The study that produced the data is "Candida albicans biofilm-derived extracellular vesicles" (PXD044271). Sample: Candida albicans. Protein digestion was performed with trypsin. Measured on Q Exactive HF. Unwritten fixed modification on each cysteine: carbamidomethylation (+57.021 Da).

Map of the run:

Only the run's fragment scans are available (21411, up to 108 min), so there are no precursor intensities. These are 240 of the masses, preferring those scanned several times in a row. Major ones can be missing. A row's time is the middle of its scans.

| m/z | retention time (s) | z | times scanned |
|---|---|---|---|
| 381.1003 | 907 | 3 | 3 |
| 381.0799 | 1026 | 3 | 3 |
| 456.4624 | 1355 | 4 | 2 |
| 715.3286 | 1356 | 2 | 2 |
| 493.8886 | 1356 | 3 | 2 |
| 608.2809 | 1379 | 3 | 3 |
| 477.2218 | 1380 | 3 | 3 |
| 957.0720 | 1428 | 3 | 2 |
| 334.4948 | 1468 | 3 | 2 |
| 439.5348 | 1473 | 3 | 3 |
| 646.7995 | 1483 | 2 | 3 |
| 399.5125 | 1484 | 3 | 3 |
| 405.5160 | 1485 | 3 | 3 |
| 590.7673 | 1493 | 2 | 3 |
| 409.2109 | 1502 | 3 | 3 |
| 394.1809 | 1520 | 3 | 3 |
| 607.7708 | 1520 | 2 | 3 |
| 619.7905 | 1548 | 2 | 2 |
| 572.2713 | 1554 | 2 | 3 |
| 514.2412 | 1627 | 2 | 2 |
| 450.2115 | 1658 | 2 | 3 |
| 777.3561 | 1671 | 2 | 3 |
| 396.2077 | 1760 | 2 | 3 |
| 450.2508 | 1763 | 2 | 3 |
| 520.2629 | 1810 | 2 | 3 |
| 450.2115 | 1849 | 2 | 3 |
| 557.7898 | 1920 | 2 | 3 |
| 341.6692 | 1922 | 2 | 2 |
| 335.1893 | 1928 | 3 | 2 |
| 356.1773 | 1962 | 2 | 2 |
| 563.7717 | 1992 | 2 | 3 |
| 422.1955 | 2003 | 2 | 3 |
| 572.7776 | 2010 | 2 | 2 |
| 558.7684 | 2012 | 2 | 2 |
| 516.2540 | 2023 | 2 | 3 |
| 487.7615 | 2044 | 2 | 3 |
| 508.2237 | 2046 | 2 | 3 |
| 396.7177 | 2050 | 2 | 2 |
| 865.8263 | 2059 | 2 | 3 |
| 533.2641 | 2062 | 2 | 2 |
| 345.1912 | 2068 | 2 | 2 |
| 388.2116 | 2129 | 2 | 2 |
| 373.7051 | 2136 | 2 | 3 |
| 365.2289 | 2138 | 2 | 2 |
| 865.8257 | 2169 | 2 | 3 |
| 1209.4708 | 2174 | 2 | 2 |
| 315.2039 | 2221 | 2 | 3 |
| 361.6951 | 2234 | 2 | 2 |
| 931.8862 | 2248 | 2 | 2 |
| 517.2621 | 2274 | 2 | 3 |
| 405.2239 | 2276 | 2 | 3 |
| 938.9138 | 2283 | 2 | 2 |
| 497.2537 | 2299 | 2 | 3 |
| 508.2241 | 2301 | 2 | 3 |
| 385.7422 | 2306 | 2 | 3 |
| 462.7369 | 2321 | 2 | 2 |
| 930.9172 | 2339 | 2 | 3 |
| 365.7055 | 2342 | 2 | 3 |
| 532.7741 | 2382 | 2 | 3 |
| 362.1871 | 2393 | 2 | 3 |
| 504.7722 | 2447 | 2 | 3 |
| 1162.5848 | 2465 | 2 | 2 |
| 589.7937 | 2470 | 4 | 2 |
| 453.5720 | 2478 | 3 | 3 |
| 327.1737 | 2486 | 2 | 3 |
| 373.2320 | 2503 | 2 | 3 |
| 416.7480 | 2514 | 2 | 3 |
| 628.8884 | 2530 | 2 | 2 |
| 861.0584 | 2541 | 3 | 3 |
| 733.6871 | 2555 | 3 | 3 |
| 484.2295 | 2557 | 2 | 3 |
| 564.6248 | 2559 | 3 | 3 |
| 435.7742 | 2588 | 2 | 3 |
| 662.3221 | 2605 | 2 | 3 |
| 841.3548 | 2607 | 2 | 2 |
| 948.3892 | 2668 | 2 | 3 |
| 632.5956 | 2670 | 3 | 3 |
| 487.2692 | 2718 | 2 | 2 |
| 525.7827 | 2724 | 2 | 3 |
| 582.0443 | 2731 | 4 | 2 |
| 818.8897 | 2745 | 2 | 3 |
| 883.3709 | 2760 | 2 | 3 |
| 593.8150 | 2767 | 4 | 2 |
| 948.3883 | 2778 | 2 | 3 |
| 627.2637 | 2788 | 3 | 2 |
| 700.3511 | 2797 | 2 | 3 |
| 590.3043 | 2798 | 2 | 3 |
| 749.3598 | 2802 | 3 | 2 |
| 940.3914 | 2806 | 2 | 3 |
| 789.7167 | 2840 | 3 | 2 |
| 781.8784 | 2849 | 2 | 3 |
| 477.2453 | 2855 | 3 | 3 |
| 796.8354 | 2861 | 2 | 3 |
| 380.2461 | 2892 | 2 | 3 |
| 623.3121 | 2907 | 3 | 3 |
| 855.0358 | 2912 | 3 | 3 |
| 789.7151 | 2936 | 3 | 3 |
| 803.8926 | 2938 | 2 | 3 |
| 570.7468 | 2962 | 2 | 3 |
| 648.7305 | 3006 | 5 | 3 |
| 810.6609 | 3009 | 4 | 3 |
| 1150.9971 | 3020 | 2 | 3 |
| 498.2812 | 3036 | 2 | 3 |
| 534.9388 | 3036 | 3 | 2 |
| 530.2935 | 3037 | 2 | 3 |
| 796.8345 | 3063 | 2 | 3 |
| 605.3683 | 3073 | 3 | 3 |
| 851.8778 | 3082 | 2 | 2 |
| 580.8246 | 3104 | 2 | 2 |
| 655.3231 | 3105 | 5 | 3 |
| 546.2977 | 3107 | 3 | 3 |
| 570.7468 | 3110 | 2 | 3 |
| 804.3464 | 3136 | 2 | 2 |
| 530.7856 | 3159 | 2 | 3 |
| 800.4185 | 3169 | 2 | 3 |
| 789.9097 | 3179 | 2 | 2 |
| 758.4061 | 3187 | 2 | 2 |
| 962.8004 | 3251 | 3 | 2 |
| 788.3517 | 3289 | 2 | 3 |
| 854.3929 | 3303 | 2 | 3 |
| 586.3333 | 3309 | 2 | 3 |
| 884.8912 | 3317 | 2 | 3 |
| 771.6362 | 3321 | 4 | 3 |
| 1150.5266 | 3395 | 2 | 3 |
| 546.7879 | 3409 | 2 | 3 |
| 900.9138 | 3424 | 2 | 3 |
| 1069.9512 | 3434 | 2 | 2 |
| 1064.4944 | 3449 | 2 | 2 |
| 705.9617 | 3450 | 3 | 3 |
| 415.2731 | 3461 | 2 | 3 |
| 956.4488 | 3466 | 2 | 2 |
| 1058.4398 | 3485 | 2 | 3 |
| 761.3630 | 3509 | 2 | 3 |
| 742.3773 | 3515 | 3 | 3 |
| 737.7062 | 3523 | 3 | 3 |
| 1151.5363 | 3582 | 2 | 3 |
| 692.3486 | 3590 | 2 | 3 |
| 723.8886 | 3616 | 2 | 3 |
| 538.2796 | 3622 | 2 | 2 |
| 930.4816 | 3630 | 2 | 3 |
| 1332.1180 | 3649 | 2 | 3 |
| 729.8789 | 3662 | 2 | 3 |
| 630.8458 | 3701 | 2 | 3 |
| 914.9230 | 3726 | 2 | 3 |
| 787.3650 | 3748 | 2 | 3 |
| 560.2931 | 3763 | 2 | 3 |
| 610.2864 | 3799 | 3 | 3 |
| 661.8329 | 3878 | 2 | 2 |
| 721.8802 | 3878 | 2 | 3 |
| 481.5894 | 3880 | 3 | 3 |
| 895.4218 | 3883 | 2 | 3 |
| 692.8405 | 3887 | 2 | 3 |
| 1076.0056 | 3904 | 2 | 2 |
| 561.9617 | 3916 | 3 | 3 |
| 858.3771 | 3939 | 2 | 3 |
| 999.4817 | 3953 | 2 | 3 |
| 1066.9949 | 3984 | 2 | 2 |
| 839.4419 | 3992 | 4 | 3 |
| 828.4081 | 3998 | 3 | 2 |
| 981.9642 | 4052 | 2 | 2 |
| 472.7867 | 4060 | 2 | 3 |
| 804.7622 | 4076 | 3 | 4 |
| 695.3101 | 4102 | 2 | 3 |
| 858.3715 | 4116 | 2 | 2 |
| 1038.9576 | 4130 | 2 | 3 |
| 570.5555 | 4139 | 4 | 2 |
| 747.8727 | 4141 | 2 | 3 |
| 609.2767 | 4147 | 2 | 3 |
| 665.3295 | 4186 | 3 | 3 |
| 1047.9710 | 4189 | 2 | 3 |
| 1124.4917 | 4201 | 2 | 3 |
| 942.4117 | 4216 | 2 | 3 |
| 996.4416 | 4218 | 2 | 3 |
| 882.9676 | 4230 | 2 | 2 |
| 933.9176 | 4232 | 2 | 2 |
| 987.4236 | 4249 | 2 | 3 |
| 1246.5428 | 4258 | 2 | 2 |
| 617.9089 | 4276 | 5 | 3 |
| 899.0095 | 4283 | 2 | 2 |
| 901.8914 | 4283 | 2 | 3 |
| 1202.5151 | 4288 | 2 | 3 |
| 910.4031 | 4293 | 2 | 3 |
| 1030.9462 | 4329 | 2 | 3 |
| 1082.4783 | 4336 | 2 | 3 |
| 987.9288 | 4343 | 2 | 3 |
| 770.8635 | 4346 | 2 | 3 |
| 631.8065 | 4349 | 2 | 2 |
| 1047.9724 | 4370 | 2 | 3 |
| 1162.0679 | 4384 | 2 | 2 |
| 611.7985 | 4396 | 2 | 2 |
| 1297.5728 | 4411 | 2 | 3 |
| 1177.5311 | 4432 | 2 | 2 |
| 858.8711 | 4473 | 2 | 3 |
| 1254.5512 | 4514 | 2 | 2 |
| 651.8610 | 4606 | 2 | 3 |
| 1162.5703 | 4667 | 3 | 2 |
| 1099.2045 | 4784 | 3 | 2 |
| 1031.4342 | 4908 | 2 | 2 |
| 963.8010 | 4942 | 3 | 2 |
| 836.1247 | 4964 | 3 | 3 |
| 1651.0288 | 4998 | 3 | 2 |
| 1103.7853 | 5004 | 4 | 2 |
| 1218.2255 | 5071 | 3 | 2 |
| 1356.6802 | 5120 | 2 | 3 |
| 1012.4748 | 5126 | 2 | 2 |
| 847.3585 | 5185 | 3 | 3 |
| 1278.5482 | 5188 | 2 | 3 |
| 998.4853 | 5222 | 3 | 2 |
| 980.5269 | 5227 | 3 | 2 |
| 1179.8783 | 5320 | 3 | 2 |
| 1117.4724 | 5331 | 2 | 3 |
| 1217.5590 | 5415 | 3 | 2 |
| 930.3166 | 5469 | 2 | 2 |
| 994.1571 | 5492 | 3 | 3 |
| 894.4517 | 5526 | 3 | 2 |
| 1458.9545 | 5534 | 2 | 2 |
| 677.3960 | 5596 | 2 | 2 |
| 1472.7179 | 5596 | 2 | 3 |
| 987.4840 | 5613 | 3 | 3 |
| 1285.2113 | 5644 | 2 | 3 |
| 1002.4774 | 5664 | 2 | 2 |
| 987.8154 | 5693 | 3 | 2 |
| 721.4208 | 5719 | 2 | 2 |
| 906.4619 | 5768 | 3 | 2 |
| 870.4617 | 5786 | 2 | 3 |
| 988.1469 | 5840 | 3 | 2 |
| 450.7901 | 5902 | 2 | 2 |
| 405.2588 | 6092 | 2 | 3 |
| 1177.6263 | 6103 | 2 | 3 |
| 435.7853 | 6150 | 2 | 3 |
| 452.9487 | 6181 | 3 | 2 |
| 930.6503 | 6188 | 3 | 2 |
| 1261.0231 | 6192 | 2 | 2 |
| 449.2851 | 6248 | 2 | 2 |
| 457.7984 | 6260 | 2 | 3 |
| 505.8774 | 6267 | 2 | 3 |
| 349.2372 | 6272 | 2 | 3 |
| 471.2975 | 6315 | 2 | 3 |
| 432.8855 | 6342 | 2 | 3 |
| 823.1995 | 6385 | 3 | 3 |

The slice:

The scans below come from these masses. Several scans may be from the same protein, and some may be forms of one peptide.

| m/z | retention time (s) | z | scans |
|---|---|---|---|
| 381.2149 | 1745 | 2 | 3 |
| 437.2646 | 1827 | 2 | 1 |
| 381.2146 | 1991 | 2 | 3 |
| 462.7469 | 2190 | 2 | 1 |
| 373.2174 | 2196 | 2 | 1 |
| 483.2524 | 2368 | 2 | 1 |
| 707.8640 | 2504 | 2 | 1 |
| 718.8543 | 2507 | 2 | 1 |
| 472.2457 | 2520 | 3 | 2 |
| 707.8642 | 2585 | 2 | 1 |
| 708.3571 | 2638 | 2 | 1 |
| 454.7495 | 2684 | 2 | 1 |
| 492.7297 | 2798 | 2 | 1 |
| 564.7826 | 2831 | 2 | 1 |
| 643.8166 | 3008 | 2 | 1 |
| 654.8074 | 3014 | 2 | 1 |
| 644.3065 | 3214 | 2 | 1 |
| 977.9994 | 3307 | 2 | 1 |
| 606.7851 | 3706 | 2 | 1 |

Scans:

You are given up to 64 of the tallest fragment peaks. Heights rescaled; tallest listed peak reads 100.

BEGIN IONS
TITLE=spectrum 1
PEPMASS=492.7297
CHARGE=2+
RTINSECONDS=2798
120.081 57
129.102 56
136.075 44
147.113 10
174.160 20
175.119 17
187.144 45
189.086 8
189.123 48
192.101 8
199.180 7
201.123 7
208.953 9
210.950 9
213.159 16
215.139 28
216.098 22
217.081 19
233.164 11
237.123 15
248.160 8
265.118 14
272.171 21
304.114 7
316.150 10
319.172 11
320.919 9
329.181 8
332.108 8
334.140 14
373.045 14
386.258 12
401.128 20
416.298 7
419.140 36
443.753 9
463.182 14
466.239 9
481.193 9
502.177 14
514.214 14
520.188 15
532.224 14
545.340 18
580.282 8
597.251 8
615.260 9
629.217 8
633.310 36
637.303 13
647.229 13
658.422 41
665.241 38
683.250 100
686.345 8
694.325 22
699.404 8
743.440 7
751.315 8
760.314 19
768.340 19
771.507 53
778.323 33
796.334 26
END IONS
Peptide call: YTSESDIVA
ID confidence: 0.98
Peak labels:
- 136.075: imm Y
- 189.123: y2+
- 237.123: a2+
- 265.118: b2+
- 304.114: internal-SES
- 316.150: internal-SDI
- 332.108: internal-ESD
- 334.140: b3-H2O+
- 419.140: internal-SESD
- 463.182: b4-H2O+
- 481.193: b4+
- 633.310: y6+
- 665.241: b6-H2O+
- 683.250: b6+
- 768.340: a7+
- 778.323: b7-H2O+
- 796.334: b7+

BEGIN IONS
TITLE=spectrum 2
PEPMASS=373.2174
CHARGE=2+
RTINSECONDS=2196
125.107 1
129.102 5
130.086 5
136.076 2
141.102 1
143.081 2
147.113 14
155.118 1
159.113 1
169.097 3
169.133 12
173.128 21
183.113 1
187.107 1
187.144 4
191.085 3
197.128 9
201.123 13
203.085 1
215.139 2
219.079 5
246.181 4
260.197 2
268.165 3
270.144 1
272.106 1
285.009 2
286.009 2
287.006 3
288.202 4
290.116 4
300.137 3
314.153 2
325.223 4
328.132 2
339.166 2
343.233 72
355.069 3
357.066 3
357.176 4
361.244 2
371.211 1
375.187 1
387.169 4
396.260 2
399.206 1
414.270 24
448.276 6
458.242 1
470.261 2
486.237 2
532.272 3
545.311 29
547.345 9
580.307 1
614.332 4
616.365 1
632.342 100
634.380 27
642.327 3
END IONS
Peptide call: ISMAPVK
ID confidence: 0.99
Peak labels:
- 129.102: y1-H2O+
- 130.086: y1-NH3+
- 141.102: internal-AP-CO
- 147.113: y1+
- 169.097: internal-AP
- 169.133: internal-PV-CO
- 173.128: a2+
- 183.113: b2-H2O+
- 191.085: internal-SM-CO
- 197.128: internal-PV
- 201.123: b2+
- 203.085: internal-MA
- 219.079: internal-SM
- 246.181: y2+
- 268.165: internal-APV
- 272.106: internal-SMA-H2O
- 290.116: internal-SMA
- 300.137: internal-MAP
- 314.153: b3-H2O+
- 325.223: y3-H2O+
- 343.233: y3+
- 387.169: internal-SMAP
- 396.260: y4-H2O+
- 399.206: internal-MAPV
- 414.270: y4+
- 545.311: y5+
- 614.332: y6-H2O+
- 632.342: y6+

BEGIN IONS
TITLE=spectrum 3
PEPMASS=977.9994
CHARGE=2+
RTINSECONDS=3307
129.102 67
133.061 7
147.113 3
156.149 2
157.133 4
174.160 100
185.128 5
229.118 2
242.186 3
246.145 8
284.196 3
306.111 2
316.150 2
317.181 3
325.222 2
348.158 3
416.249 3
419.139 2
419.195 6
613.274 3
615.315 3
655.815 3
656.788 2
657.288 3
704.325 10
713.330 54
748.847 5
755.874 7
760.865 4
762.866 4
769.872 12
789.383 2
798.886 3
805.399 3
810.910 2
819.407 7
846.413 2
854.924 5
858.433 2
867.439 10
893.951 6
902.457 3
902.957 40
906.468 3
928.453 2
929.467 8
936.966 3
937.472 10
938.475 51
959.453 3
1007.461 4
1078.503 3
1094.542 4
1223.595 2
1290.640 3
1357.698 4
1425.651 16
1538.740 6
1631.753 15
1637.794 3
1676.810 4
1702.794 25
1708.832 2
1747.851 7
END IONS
Peptide call: ISM(+15.99)APVKYTSESDIVAIN as its M+1 isotope
ID confidence: 0.99
Peak labels:
- 133.061: y1+
- 229.118: y2-NH3+
- 246.145: y2+
- 284.196: internal-IVA
- 306.111: internal-SM(+15.99)A
- 316.150: internal-SDI
- 317.181: y3+
- 325.222: internal-PVK
- 348.158: b3+
- 416.249: y4+
- 419.139: internal-SESD
- 419.195: b4+
- 615.315: b6+
- 655.815: b12++
- 704.325: b13-H2O++
- 713.330: b13++
- 760.865: b14-H2O++
- 769.872: b14++
- 819.407: b15++
- 846.413: b16-NH3++
- 854.924: b16++
- 902.457: b17-H2O++
- 902.957: b17-NH3++
- 906.468: b8+
- 1094.542: b10+
- 1223.595: b11+
- 1425.651: b13+
- 1538.740: b14+
- 1637.794: b15+
- 1708.832: b16+

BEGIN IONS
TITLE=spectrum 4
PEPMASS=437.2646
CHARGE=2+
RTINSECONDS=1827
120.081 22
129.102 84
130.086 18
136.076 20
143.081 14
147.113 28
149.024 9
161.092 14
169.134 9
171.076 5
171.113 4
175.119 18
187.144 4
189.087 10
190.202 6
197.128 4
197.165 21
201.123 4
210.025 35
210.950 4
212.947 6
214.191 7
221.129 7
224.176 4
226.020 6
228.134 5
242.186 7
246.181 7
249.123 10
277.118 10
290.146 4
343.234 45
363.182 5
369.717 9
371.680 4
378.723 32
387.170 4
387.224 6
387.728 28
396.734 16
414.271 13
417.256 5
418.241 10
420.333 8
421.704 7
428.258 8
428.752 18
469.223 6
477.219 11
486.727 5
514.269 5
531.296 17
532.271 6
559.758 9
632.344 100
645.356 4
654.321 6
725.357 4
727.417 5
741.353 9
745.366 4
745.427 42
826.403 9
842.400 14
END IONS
Relative to scan 2, the neutral mass is about 128.09 Da heavier. The peaks in common include scan 2's y1+, y2+, y3+, y4+ and y6+.
Peptide call: KISMAPVK
ID confidence: 0.99
Peak labels:
- 129.102: y1-H2O+
- 130.086: y1-NH3+
- 147.113: y1+
- 214.191: a2+
- 224.176: b2-H2O+
- 242.186: b2+
- 246.181: y2+
- 343.234: y3+
- 387.170: internal-SMAP
- 414.271: y4+
- 428.258: p-H2O++
- 428.752: p-NH3++
- 514.269: b5-NH3+
- 531.296: b5+
- 632.344: y6+
- 727.417: b7+
- 745.427: y7+

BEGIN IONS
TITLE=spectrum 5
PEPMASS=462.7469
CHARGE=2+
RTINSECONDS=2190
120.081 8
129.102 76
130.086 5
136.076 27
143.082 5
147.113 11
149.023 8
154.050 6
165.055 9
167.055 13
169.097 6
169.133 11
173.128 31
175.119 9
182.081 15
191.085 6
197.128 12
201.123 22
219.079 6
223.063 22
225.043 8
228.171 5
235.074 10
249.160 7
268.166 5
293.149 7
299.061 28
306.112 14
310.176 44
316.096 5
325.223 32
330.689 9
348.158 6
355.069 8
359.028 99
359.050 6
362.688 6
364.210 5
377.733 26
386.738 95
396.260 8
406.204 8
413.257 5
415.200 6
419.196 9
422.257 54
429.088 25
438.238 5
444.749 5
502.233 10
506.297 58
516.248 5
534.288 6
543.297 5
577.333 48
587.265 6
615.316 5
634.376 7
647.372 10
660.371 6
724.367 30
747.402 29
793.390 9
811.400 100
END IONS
Against scan 2, the neutral mass is about 179.06 Da heavier. The peaks in common include scan 2's b2+. Shifted by that mass: that scan's y5+ to 724.367 (y6+ here), y6+ to 811.400 (y7+ here).
Peptide call: ISM(+15.99)APVKY
ID confidence: 0.99
Peak labels:
- 136.076: imm Y
- 173.128: a2+
- 182.081: y1+
- 201.123: b2+
- 268.166: internal-APV
- 293.149: y2-NH3+
- 306.112: internal-SM(+15.99)A
- 310.176: y2+
- 325.223: internal-PVK
- 330.689: y6-CH4SO++
- 348.158: b3+
- 362.688: y6++
- 396.260: internal-APVK
- 406.204: y7++
- 415.200: internal-M(+15.99)APV
- 419.196: b4+
- 506.297: y4+
- 516.248: b5+
- 577.333: y5+
- 615.316: b6+
- 660.371: y6-CH4SO+
- 724.367: y6+
- 747.402: y7-CH4SO+
- 793.390: y7-H2O+
- 811.400: y7+

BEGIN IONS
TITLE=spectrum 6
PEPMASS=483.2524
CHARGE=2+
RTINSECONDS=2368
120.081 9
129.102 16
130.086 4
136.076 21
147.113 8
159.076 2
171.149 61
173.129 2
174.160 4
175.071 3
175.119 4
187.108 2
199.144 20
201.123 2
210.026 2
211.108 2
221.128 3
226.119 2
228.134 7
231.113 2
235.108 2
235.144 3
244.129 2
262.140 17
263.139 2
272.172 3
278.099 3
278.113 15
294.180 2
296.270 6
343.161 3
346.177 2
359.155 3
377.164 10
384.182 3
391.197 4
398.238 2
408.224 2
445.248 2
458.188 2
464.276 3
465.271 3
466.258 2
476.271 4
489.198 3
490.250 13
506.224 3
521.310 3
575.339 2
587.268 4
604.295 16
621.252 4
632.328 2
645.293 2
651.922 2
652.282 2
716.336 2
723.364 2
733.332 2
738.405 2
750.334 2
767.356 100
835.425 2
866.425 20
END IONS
Peptide call: VVYNLDDK
ID confidence: 0.99
Peak labels:
- 129.102: y1-H2O+
- 130.086: y1-NH3+
- 136.076: imm Y
- 147.113: y1+
- 171.149: a2+
- 199.144: b2+
- 228.134: internal-NL
- 235.144: internal-VY-CO
- 244.129: y2-H2O+
- 262.140: y2+
- 263.139: internal-VY
- 278.113: internal-YN
- 343.161: internal-NLD
- 359.155: y3-H2O+
- 377.164: y3+
- 384.182: y6++
- 391.197: internal-YNL
- 458.188: internal-NLDD
- 490.250: y4+
- 506.224: internal-YNLD
- 587.268: y5-NH3+
- 604.295: y5+
- 750.334: y6-NH3+
- 767.356: y6+
- 866.425: y7+

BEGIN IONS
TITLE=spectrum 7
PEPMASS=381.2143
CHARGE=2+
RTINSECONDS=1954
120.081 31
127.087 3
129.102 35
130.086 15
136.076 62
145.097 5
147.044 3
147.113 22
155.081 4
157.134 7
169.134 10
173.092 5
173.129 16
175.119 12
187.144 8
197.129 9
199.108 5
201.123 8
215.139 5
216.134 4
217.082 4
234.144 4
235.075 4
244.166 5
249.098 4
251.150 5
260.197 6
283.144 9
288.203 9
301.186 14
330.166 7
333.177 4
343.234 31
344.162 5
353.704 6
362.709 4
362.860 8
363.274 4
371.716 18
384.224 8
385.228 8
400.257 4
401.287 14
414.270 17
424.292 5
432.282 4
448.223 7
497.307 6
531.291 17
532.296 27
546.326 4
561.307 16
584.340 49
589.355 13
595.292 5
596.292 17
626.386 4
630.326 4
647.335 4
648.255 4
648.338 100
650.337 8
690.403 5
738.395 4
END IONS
Against scan 2, the neutral mass is about 15.99 Da heavier. Shared peaks include scan 2's b2+, y1+, y3+ and y4+. Moved by the same mass: scan 2's y5+ to 561.307, y6+ to 648.338.
Peptide call: ISM(+15.99)APVK
ID confidence: 0.98
Peak labels:
- 129.102: y1-H2O+
- 130.086: y1-NH3+
- 147.113: y1+
- 173.129: a2+
- 201.123: b2+
- 343.234: y3+
- 414.270: y4+
- 497.307: y5-CH4SO+
- 561.307: y5+
- 584.340: y6-CH4SO+
- 630.326: y6-H2O+
- 648.338: y6+

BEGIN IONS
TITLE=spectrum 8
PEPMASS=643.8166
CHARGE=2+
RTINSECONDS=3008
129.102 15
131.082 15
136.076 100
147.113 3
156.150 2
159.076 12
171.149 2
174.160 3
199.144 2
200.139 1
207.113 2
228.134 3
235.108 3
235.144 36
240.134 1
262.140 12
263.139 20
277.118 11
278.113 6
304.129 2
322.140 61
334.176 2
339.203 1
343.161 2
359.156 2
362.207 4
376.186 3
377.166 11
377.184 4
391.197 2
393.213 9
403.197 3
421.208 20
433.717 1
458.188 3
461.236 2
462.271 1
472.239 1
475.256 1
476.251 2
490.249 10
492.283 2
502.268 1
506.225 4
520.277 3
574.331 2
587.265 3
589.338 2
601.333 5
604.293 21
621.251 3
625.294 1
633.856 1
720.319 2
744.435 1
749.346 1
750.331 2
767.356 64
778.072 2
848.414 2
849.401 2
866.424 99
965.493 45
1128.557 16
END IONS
Against scan 6, the neutral mass is about 321.13 Da heavier. The peaks in common include scan 6's y1+, y2+, y3+, y4+, y5+, y6+ and y7+. Moved by the same mass: scan 6's b2+ to 520.277 (b5+ here).
Peptide call: SAYVVYNLDDK
ID confidence: 0.99
Peak labels:
- 129.102: y1-H2O+
- 131.082: a2+
- 136.076: imm Y
- 147.113: y1+
- 159.076: b2+
- 171.149: internal-VV-CO
- 199.144: internal-VV
- 200.139: internal-NL-CO
- 207.113: internal-AY-CO
- 228.134: internal-NL
- 235.108: internal-AY
- 235.144: internal-YV-CO
- 262.140: y2+
- 263.139: internal-YV
- 278.113: internal-YN
- 304.129: b3-H2O+
- 322.140: b3+
- 334.176: internal-AYV
- 343.161: internal-NLD
- 359.156: y3-H2O+
- 362.207: internal-YVV
- 377.166: y3+
- 377.184: internal-VYN
- 391.197: internal-YNL
- 393.213: a4+
- 403.197: b4-H2O+
- 421.208: b4+
- 433.717: y7++
- 458.188: internal-NLDD
- 472.239: y4-H2O+
- 476.251: internal-VVYN
- 490.249: y4+
- 492.283: a5+
- 502.268: b5-H2O+
- 506.225: internal-YNLD
- 520.277: b5+
- 587.265: y5-NH3+
- 604.293: y5+
- 749.346: y6-H2O+
- 750.331: y6-NH3+
- 767.356: y6+
- 848.414: y7-H2O+
- 849.401: y7-NH3+
- 866.424: y7+
- 965.493: y8+
- 1128.557: y9+

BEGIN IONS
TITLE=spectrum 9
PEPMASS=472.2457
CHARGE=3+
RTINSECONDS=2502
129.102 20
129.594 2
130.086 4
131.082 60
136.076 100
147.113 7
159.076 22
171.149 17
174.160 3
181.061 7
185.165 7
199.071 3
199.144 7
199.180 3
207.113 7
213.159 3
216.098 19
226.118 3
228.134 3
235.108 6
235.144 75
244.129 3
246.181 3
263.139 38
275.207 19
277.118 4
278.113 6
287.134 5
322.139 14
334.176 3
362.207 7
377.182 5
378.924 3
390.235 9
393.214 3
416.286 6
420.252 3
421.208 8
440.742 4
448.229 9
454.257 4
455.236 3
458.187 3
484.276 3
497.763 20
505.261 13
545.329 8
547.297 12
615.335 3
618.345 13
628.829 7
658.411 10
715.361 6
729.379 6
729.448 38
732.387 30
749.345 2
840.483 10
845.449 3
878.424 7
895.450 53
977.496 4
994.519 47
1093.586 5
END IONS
Compared with scan 8, the neutral mass is about 128.10 Da heavier. Shared peaks include that scan's b2+, b3+, b4+ and y1+. Shifted by that mass: scan 8's y2+ to 390.235 (y3+ here), y3+ to 505.261 (y4+ here), y4+ to 618.345 (y5+ here), y5+ to 732.387 (y6+ here), y6+ to 895.450 (y7+ here).
Peptide call: SAYVVYNLDDKK
ID confidence: 0.99
Peak labels:
- 129.102: y1-H2O+
- 129.594: y2-NH3++
- 130.086: y1-NH3+
- 131.082: a2+
- 136.076: imm Y
- 147.113: y1+
- 159.076: b2+
- 171.149: internal-VV-CO
- 199.144: internal-VV
- 207.113: internal-AY-CO
- 228.134: internal-NL
- 235.108: internal-AY
- 235.144: internal-YV-CO
- 244.129: y4-H2O++
- 263.139: internal-YV
- 275.207: y2+
- 278.113: internal-YN
- 322.139: b3+
- 334.176: internal-AYV
- 362.207: internal-YVV
- 377.182: internal-VYN
- 390.235: y3+
- 393.214: a4+
- 421.208: b4+
- 448.229: y7++
- 458.187: internal-NLDD
- 497.763: y8++
- 505.261: y4+
- 547.297: y9++
- 618.345: y5+
- 628.829: y10++
- 715.361: y6-NH3+
- 732.387: y6+
- 878.424: y7-NH3+
- 895.450: y7+
- 977.496: y8-NH3+
- 994.519: y8+
- 1093.586: y9+

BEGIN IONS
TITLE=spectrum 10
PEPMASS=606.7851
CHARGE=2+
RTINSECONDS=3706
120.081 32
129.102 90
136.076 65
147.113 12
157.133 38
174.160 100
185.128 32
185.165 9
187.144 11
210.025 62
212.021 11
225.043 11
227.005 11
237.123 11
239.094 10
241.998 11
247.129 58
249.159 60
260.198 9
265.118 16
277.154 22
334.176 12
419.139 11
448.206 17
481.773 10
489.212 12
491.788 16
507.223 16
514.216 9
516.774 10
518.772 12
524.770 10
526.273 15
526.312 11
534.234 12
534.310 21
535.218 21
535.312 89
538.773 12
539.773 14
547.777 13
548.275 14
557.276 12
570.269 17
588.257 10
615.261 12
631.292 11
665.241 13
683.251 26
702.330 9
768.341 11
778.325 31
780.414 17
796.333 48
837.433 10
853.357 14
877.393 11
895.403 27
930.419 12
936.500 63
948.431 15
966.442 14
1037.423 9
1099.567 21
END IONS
Relative to scan 1, the neutral mass is about 228.11 Da heavier. Recurring here: that scan's b2+, b6+ and b7+.
Peptide call: YTSESDIVAIN(+0.98)
ID confidence: 0.99
Peak labels:
- 136.076: imm Y
- 237.123: a2+
- 247.129: y2+
- 265.118: b2+
- 419.139: internal-SESD
- 665.241: b6-H2O+
- 683.251: b6+
- 768.341: a7+
- 778.325: b7-H2O+
- 796.333: b7+
- 877.393: b8-H2O+
- 895.403: b8+
- 948.431: b9-H2O+
- 966.442: b9+

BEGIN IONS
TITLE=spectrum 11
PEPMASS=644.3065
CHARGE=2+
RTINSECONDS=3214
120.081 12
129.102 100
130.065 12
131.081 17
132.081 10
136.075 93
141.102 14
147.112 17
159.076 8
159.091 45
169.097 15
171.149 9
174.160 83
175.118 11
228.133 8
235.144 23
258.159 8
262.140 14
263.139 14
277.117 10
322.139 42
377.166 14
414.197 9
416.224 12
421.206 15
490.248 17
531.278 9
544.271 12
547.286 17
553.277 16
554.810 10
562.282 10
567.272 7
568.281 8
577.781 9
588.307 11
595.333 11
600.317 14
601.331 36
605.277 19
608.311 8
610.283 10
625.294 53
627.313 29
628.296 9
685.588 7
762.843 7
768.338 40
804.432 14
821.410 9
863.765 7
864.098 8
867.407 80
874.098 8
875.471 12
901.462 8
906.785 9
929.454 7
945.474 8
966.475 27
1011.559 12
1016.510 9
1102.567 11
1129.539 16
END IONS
Against scan 8, the neutral mass is about 0.98 Da heavier. Shared peaks include scan 8's b2+, b3+, b4+, y1+, y2+, y3+ and y4+. Shifted by that mass: that scan's y5+ to 605.277, y6+ to 768.338, y7+ to 867.407, y8+ to 966.475, y9+ to 1129.539.
Peptide call: SAYVVYN(+0.98)LDDK
ID confidence: 0.99
Peak labels:
- 129.102: y1-H2O+
- 131.081: a2+
- 136.075: imm Y
- 147.112: y1+
- 159.076: b2+
- 262.140: y2+
- 322.139: b3+
- 377.166: y3+
- 421.206: b4+
- 490.248: y4+
- 605.277: y5+
- 768.338: y6+
- 867.407: y7+
- 966.475: y8+
- 1129.539: y9+

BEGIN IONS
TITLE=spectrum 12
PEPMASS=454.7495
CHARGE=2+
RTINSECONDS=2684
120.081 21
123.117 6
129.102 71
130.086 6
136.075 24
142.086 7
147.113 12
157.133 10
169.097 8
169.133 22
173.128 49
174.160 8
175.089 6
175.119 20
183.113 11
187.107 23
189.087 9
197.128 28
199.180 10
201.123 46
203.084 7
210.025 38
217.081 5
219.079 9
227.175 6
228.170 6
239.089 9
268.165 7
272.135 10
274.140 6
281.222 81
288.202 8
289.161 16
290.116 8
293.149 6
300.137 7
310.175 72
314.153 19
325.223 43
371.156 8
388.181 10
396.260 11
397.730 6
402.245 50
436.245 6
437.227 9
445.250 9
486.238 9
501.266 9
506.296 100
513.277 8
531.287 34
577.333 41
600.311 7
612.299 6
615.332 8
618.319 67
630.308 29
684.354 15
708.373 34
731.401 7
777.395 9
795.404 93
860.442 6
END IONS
Compared with scan 5, this peptide measures about 15.99 Da lighter. Shared peaks include scan 5's b2+, y2+, y4+ and y5+. Shifted by that mass: that scan's y6+ to 708.373, y7+ to 795.404.
Peptide call: ISMAPVKY
ID confidence: 0.99
Peak labels:
- 136.075: imm Y
- 173.128: a2+
- 183.113: b2-H2O+
- 201.123: b2+
- 268.165: internal-APV
- 290.116: internal-SMA
- 293.149: y2-NH3+
- 300.137: internal-MAP
- 310.175: y2+
- 314.153: b3-H2O+
- 325.223: internal-PVK
- 396.260: internal-APVK
- 506.296: y4+
- 577.333: y5+
- 708.373: y6+
- 777.395: y7-H2O+
- 795.404: y7+

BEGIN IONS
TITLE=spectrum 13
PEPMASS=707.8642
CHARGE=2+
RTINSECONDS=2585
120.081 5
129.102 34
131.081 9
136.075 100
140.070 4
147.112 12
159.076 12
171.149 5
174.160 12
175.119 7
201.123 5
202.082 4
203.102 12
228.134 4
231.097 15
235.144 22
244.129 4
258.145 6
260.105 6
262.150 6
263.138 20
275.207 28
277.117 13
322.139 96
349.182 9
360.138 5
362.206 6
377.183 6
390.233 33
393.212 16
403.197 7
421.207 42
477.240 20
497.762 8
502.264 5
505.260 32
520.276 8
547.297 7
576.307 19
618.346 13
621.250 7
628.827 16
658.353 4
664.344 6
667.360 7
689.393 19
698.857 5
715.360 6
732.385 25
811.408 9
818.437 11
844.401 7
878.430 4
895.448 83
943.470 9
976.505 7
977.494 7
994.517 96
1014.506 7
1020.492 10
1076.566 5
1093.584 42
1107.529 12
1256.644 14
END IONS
Same neutral mass as scan 9, at another charge. Shared peaks include that scan's y5+, y6+, y7+, y8+, y8++, y9+, y9++ and y10++.
Peptide call: SAYVVYNLDDKK
ID confidence: 0.99
Peak labels:
- 129.102: y1-H2O+
- 131.081: a2+
- 136.075: imm Y
- 147.112: y1+
- 159.076: b2+
- 228.134: internal-NL
- 235.144: internal-YV-CO
- 244.129: internal-DK
- 263.138: internal-YV
- 275.207: y2+
- 322.139: b3+
- 362.206: internal-YVV
- 377.183: internal-VYN
- 390.233: y3+
- 393.212: a4+
- 403.197: b4-H2O+
- 421.207: b4+
- 497.762: y8++
- 502.264: b5-H2O+
- 505.260: y4+
- 520.276: b5+
- 547.297: y9++
- 618.346: y5+
- 628.827: y10++
- 664.344: y11++
- 698.857: p-H2O++
- 715.360: y6-NH3+
- 732.385: y6+
- 878.430: y7-NH3+
- 895.448: y7+
- 976.505: y8-H2O+
- 977.494: y8-NH3+
- 994.517: y8+
- 1076.566: y9-NH3+
- 1093.584: y9+
- 1256.644: y10+

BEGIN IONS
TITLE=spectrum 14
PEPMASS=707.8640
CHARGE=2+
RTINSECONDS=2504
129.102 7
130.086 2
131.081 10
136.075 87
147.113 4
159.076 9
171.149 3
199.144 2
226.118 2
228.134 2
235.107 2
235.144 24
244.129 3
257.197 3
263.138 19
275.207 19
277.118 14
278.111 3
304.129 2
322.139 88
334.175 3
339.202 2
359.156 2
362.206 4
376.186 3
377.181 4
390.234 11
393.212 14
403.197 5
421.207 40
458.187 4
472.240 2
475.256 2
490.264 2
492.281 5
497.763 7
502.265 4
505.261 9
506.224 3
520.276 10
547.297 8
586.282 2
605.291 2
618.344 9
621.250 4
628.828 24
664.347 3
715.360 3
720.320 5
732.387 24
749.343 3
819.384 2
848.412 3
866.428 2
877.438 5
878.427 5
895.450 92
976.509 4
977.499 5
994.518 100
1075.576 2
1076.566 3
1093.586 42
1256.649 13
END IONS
Same precursor as scan 13. The peaks in common include that scan's y7+, y8+, y8++, y9+, y9++, y10+, y10++ and y11++.
Peptide call: SAYVVYNLDDKK
ID confidence: 0.99
Peak labels:
- 129.102: y1-H2O+
- 130.086: y1-NH3+
- 131.081: a2+
- 136.075: imm Y
- 147.113: y1+
- 159.076: b2+
- 171.149: internal-VV-CO
- 199.144: internal-VV
- 228.134: internal-NL
- 235.107: internal-AY
- 235.144: internal-YV-CO
- 244.129: internal-DK
- 257.197: y2-H2O+
- 263.138: internal-YV
- 275.207: y2+
- 278.111: internal-YN
- 304.129: b3-H2O+
- 322.139: b3+
- 334.175: internal-AYV
- 359.156: internal-DDK
- 362.206: internal-YVV
- 377.181: internal-VYN
- 390.234: y3+
- 393.212: a4+
- 403.197: b4-H2O+
- 421.207: b4+
- 458.187: internal-NLDD
- 472.240: internal-LDDK
- 490.264: internal-VYNL
- 492.281: a5+
- 497.763: y8++
- 502.265: b5-H2O+
- 505.261: y4+
- 506.224: internal-YNLD
- 520.276: b5+
- 547.297: y9++
- 618.344: y5+
- 628.828: y10++
- 664.347: y11++
- 715.360: y6-NH3+
- 732.387: y6+
- 877.438: y7-H2O+
- 878.427: y7-NH3+
- 895.450: y7+
- 976.509: y8-H2O+
- 977.499: y8-NH3+
- 994.518: y8+
- 1075.576: y9-H2O+
- 1076.566: y9-NH3+
- 1093.586: y9+
- 1256.649: y10+

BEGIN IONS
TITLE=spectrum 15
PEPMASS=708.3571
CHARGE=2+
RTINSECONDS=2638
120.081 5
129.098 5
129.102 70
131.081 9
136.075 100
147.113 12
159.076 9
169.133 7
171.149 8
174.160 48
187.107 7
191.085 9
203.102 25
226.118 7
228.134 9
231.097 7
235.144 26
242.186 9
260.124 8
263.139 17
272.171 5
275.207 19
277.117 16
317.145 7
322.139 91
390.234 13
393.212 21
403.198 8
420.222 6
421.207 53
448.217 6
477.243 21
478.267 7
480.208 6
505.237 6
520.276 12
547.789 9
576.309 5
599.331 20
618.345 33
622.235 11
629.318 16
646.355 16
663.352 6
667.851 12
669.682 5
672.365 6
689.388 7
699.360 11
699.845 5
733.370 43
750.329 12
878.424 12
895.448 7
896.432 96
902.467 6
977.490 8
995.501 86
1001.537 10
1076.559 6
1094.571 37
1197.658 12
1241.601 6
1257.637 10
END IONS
Against scan 9, the neutral mass is about 0.98 Da heavier. The peaks in common include that scan's b2+, b3+, b4+, y1+, y2+, y3+ and y5+. Moved by the same mass, divided by the ion's charge: scan 9's y6+ to 733.370, y7+ to 896.432, y8+ to 995.501, y9+ to 1094.571, y9++ to 547.789.
Peptide call: SAYVVYN(+0.98)LDDKK
ID confidence: 0.99
Peak labels:
- 129.102: y1-H2O+
- 131.081: a2+
- 136.075: imm Y
- 147.113: y1+
- 159.076: b2+
- 235.144: internal-YV-CO
- 263.139: internal-YV
- 275.207: y2+
- 322.139: b3+
- 390.234: y3+
- 393.212: a4+
- 403.198: b4-H2O+
- 421.207: b4+
- 520.276: b5+
- 547.789: y9++
- 618.345: y5+
- 629.318: y10++
- 699.845: p-NH3++
- 733.370: y6+
- 878.424: y7-H2O+
- 896.432: y7+
- 977.490: y8-H2O+
- 995.501: y8+
- 1076.559: y9-H2O+
- 1094.571: y9+
- 1257.637: y10+

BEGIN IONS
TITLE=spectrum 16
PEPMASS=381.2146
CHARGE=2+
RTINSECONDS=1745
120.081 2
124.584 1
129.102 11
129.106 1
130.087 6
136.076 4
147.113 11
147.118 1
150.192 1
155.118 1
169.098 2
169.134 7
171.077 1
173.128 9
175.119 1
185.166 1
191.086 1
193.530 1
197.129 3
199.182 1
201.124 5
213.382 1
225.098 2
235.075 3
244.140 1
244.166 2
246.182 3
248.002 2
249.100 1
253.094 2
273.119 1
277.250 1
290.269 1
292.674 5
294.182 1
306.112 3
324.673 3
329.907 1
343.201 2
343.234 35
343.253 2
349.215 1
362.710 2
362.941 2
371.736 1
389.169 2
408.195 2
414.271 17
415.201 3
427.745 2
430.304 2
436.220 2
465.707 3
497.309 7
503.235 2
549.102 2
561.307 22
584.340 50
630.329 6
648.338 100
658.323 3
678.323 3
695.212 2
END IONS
Same precursor as scan 7, but 3 min earlier. Shared peaks include that scan's b2+, y1+, y3+, y4+, y5+ and y6+.
Peptide call: ISM(+15.99)APVK
ID confidence: 0.99
Peak labels:
- 129.102: y1-H2O+
- 130.087: y1-NH3+
- 147.113: y1+
- 169.098: internal-AP
- 169.134: internal-PV-CO
- 173.128: a2+
- 197.129: internal-PV
- 201.124: b2+
- 235.075: internal-SM(+15.99)
- 246.182: y2+
- 292.674: y6-CH4SO++
- 306.112: internal-SM(+15.99)A
- 324.673: y6++
- 343.234: y3+
- 349.215: p-CH4SO++
- 414.271: y4+
- 415.201: internal-M(+15.99)APV
- 497.309: y5-CH4SO+
- 561.307: y5+
- 584.340: y6-CH4SO+
- 630.329: y6-H2O+
- 648.338: y6+

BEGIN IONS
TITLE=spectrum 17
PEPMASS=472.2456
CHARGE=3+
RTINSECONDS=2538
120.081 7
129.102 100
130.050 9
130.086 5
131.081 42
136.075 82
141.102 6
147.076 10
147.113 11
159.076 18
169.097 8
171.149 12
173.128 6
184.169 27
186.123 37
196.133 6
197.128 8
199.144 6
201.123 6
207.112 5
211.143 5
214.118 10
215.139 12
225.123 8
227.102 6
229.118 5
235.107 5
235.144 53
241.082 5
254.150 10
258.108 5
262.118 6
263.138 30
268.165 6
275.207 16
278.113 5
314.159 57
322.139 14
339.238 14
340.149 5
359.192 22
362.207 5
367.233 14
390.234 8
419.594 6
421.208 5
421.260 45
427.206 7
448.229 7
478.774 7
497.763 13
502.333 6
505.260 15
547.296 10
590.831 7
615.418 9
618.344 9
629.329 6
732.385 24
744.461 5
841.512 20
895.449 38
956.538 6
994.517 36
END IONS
The same precursor as scan 9. The peaks in common include scan 9's y4+, y5+, y6+, y7+, y7++, y8+, y8++ and y9++.
Peptide call: SAYVVYNLDDKK
ID confidence: 0.99
Peak labels:
- 129.102: y1-H2O+
- 130.086: y1-NH3+
- 131.081: a2+
- 136.075: imm Y
- 147.113: y1+
- 159.076: b2+
- 275.207: y2+
- 322.139: b3+
- 362.207: internal-YVV
- 390.234: y3+
- 421.208: b4+
- 448.229: y7++
- 497.763: y8++
- 505.260: y4+
- 547.296: y9++
- 618.344: y5+
- 732.385: y6+
- 895.449: y7+
- 994.517: y8+

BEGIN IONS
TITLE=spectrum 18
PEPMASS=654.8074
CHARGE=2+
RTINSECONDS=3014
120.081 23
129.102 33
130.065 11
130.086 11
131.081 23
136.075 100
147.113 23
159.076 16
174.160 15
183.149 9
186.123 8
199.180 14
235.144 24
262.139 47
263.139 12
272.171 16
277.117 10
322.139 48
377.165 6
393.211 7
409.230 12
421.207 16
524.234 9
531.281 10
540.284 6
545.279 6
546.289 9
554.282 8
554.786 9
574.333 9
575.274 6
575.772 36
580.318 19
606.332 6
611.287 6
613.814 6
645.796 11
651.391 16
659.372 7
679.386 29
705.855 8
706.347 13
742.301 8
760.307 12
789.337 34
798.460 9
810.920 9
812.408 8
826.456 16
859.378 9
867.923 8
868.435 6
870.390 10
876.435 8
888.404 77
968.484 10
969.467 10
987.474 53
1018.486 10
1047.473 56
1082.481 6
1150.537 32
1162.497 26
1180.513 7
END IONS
Compared with scan 8, the neutral mass is about 21.98 Da heavier. Shared peaks include scan 8's b2+, b3+, b4+, y1+ and y2+. Shifted by that mass: scan 8's y6+ to 789.337, y7+ to 888.404, y8+ to 987.474, y9+ to 1150.537.
Peptide call: SAYVVYNLDDK with a sodium ion in place of a proton (+21.982 Da) (unlocalised)
ID confidence: 0.90
Peak labels:
- 129.102: y1-H2O+
- 130.086: y1-NH3+
- 131.081: a2+
- 136.075: imm Y
- 147.113: y1+
- 159.076: b2+
- 235.144: internal-YV-CO
- 262.139: y2+
- 263.139: internal-YV
- 322.139: b3+
- 393.211: a4+
- 421.207: b4+
- 575.772: y9++
- 611.287: y10++
- 645.796: p-H2O++
- 789.337: y6+
- 870.390: y7-H2O+
- 888.404: y7+
- 969.467: y8-H2O+
- 987.474: y8+
- 1047.473: b9+
- 1150.537: y9+
- 1162.497: b10+

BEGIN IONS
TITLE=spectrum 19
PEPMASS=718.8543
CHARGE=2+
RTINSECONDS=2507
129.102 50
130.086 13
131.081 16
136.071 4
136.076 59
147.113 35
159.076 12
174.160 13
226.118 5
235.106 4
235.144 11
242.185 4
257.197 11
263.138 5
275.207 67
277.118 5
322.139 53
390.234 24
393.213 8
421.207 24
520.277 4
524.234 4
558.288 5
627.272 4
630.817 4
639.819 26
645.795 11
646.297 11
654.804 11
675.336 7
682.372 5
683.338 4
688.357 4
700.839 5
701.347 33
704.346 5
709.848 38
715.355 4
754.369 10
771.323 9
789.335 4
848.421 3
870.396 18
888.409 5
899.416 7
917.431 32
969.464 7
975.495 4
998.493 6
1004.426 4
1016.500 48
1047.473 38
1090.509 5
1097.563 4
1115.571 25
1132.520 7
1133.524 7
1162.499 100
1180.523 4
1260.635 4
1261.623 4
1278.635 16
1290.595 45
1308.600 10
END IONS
Against scan 9, the neutral mass is about 21.98 Da heavier. Recurring here: scan 9's b2+, b3+, b4+, y1+, y2+ and y3+. Shifted by that mass, divided by the ion's charge: that scan's y6+ to 754.369, y7+ to 917.431, y8+ to 1016.500, y9+ to 1115.571, y9++ to 558.288.
Peptide call: SAYVVYNLDDKK, carrying a sodium ion in place of a proton (+21.982 Da) at an undetermined site
ID confidence: 0.90
Peak labels:
- 129.102: y1-H2O+
- 130.086: y1-NH3+
- 131.081: a2+
- 136.076: imm Y
- 147.113: y1+
- 159.076: b2+
- 235.106: internal-AY
- 235.144: internal-YV-CO
- 257.197: y2-H2O+
- 263.138: internal-YV
- 275.207: y2+
- 322.139: b3+
- 390.234: y3+
- 393.213: a4+
- 421.207: b4+
- 520.277: b5+
- 558.288: y9++
- 630.817: y10-H2O++
- 639.819: y10++
- 645.795: b11++
- 646.297: b11++ M+1
- 675.336: y11++
- 683.338: b6+
- 709.848: p-H2O++
- 754.369: y6+
- 899.416: y7-H2O+
- 917.431: y7+
- 998.493: y8-H2O+
- 1016.500: y8+
- 1047.473: b9+
- 1097.563: y9-H2O+
- 1115.571: y9+
- 1162.499: b10+
- 1278.635: y10+
- 1290.595: b11+

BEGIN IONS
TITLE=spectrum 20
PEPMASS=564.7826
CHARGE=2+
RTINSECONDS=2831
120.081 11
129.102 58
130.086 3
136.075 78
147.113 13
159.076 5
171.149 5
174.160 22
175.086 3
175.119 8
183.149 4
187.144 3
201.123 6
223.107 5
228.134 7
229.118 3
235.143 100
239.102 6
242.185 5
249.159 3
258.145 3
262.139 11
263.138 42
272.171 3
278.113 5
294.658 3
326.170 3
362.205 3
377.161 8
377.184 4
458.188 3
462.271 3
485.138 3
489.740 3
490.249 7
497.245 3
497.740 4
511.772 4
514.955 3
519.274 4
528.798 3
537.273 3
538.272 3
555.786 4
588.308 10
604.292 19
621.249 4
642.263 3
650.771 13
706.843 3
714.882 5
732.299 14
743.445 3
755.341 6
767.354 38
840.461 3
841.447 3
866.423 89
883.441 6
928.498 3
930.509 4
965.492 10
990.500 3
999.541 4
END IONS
Against scan 8, the neutral mass is about 158.07 Da lighter. Shared peaks include scan 8's y1+, y2+, y3+, y4+, y5+, y6+, y7+ and y8+. Shifted by that mass: that scan's b4+ to 263.138 (b2+ here), b5+ to 362.205 (b3+ here).
Peptide call: YVVYNLDDK
ID confidence: 0.99
Peak labels:
- 129.102: y1-H2O+
- 130.086: y1-NH3+
- 136.075: imm Y
- 147.113: y1+
- 201.123: internal-LD-CO
- 228.134: internal-NL
- 229.118: internal-LD
- 235.143: a2+
- 262.139: y2+
- 263.138: b2+
- 278.113: internal-YN
- 362.205: b3+
- 377.161: y3+
- 377.184: internal-VYN
- 458.188: internal-NLDD
- 490.249: y4+
- 604.292: y5+
- 767.354: y6+
- 866.423: y7+
- 965.492: y8+

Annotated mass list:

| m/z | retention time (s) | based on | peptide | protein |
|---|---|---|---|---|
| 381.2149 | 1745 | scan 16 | ISM(+15.99)APVK | SAP5 |
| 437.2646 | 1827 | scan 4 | KISMAPVK | SAP5 |
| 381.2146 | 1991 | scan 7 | ISM(+15.99)APVK | SAP5 |
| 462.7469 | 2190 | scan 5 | ISM(+15.99)APVKY | SAP5 |
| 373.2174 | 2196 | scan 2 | ISMAPVK | SAP5 |
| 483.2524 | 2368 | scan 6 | VVYNLDDK | SAP5 |
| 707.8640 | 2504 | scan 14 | SAYVVYNLDDKK | SAP5 |
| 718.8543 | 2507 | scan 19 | SAYVVYNLDDKK, carrying a sodium ion in place of a proton (+21.982 Da) at an undetermined site | SAP5 |
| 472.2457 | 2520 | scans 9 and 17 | SAYVVYNLDDKK | SAP5 |
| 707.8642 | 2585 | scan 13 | SAYVVYNLDDKK | SAP5 |
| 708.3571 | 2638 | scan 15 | SAYVVYN(+0.98)LDDKK | SAP5 |
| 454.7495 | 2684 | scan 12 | ISMAPVKY | SAP5 |
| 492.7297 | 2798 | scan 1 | YTSESDIVA | SAP5 |
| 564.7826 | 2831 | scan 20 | YVVYNLDDK | SAP5 |
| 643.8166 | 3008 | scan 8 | SAYVVYNLDDK | SAP5 |
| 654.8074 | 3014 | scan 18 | SAYVVYNLDDK with a sodium ion in place of a proton (+21.982 Da); the site is not settled | SAP5 |
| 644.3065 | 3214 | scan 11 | SAYVVYN(+0.98)LDDK | SAP5 |
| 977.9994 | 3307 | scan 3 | ISM(+15.99)APVKYTSESDIVAIN as its M+1 isotope | SAP5 |
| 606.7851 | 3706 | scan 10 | YTSESDIVAIN(+0.98) | SAP5 |

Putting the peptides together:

- Scans 1, 2, 3, 4, 5, 6, 7, 8, 9, 10, 11, 12, 13, 14, 15, 16, 17, 18, 19 and 20: 10 peptides of Secreted aspartic protease 5 (SAP5, P43094). These scans cover residues 389-418 of its 418 residues.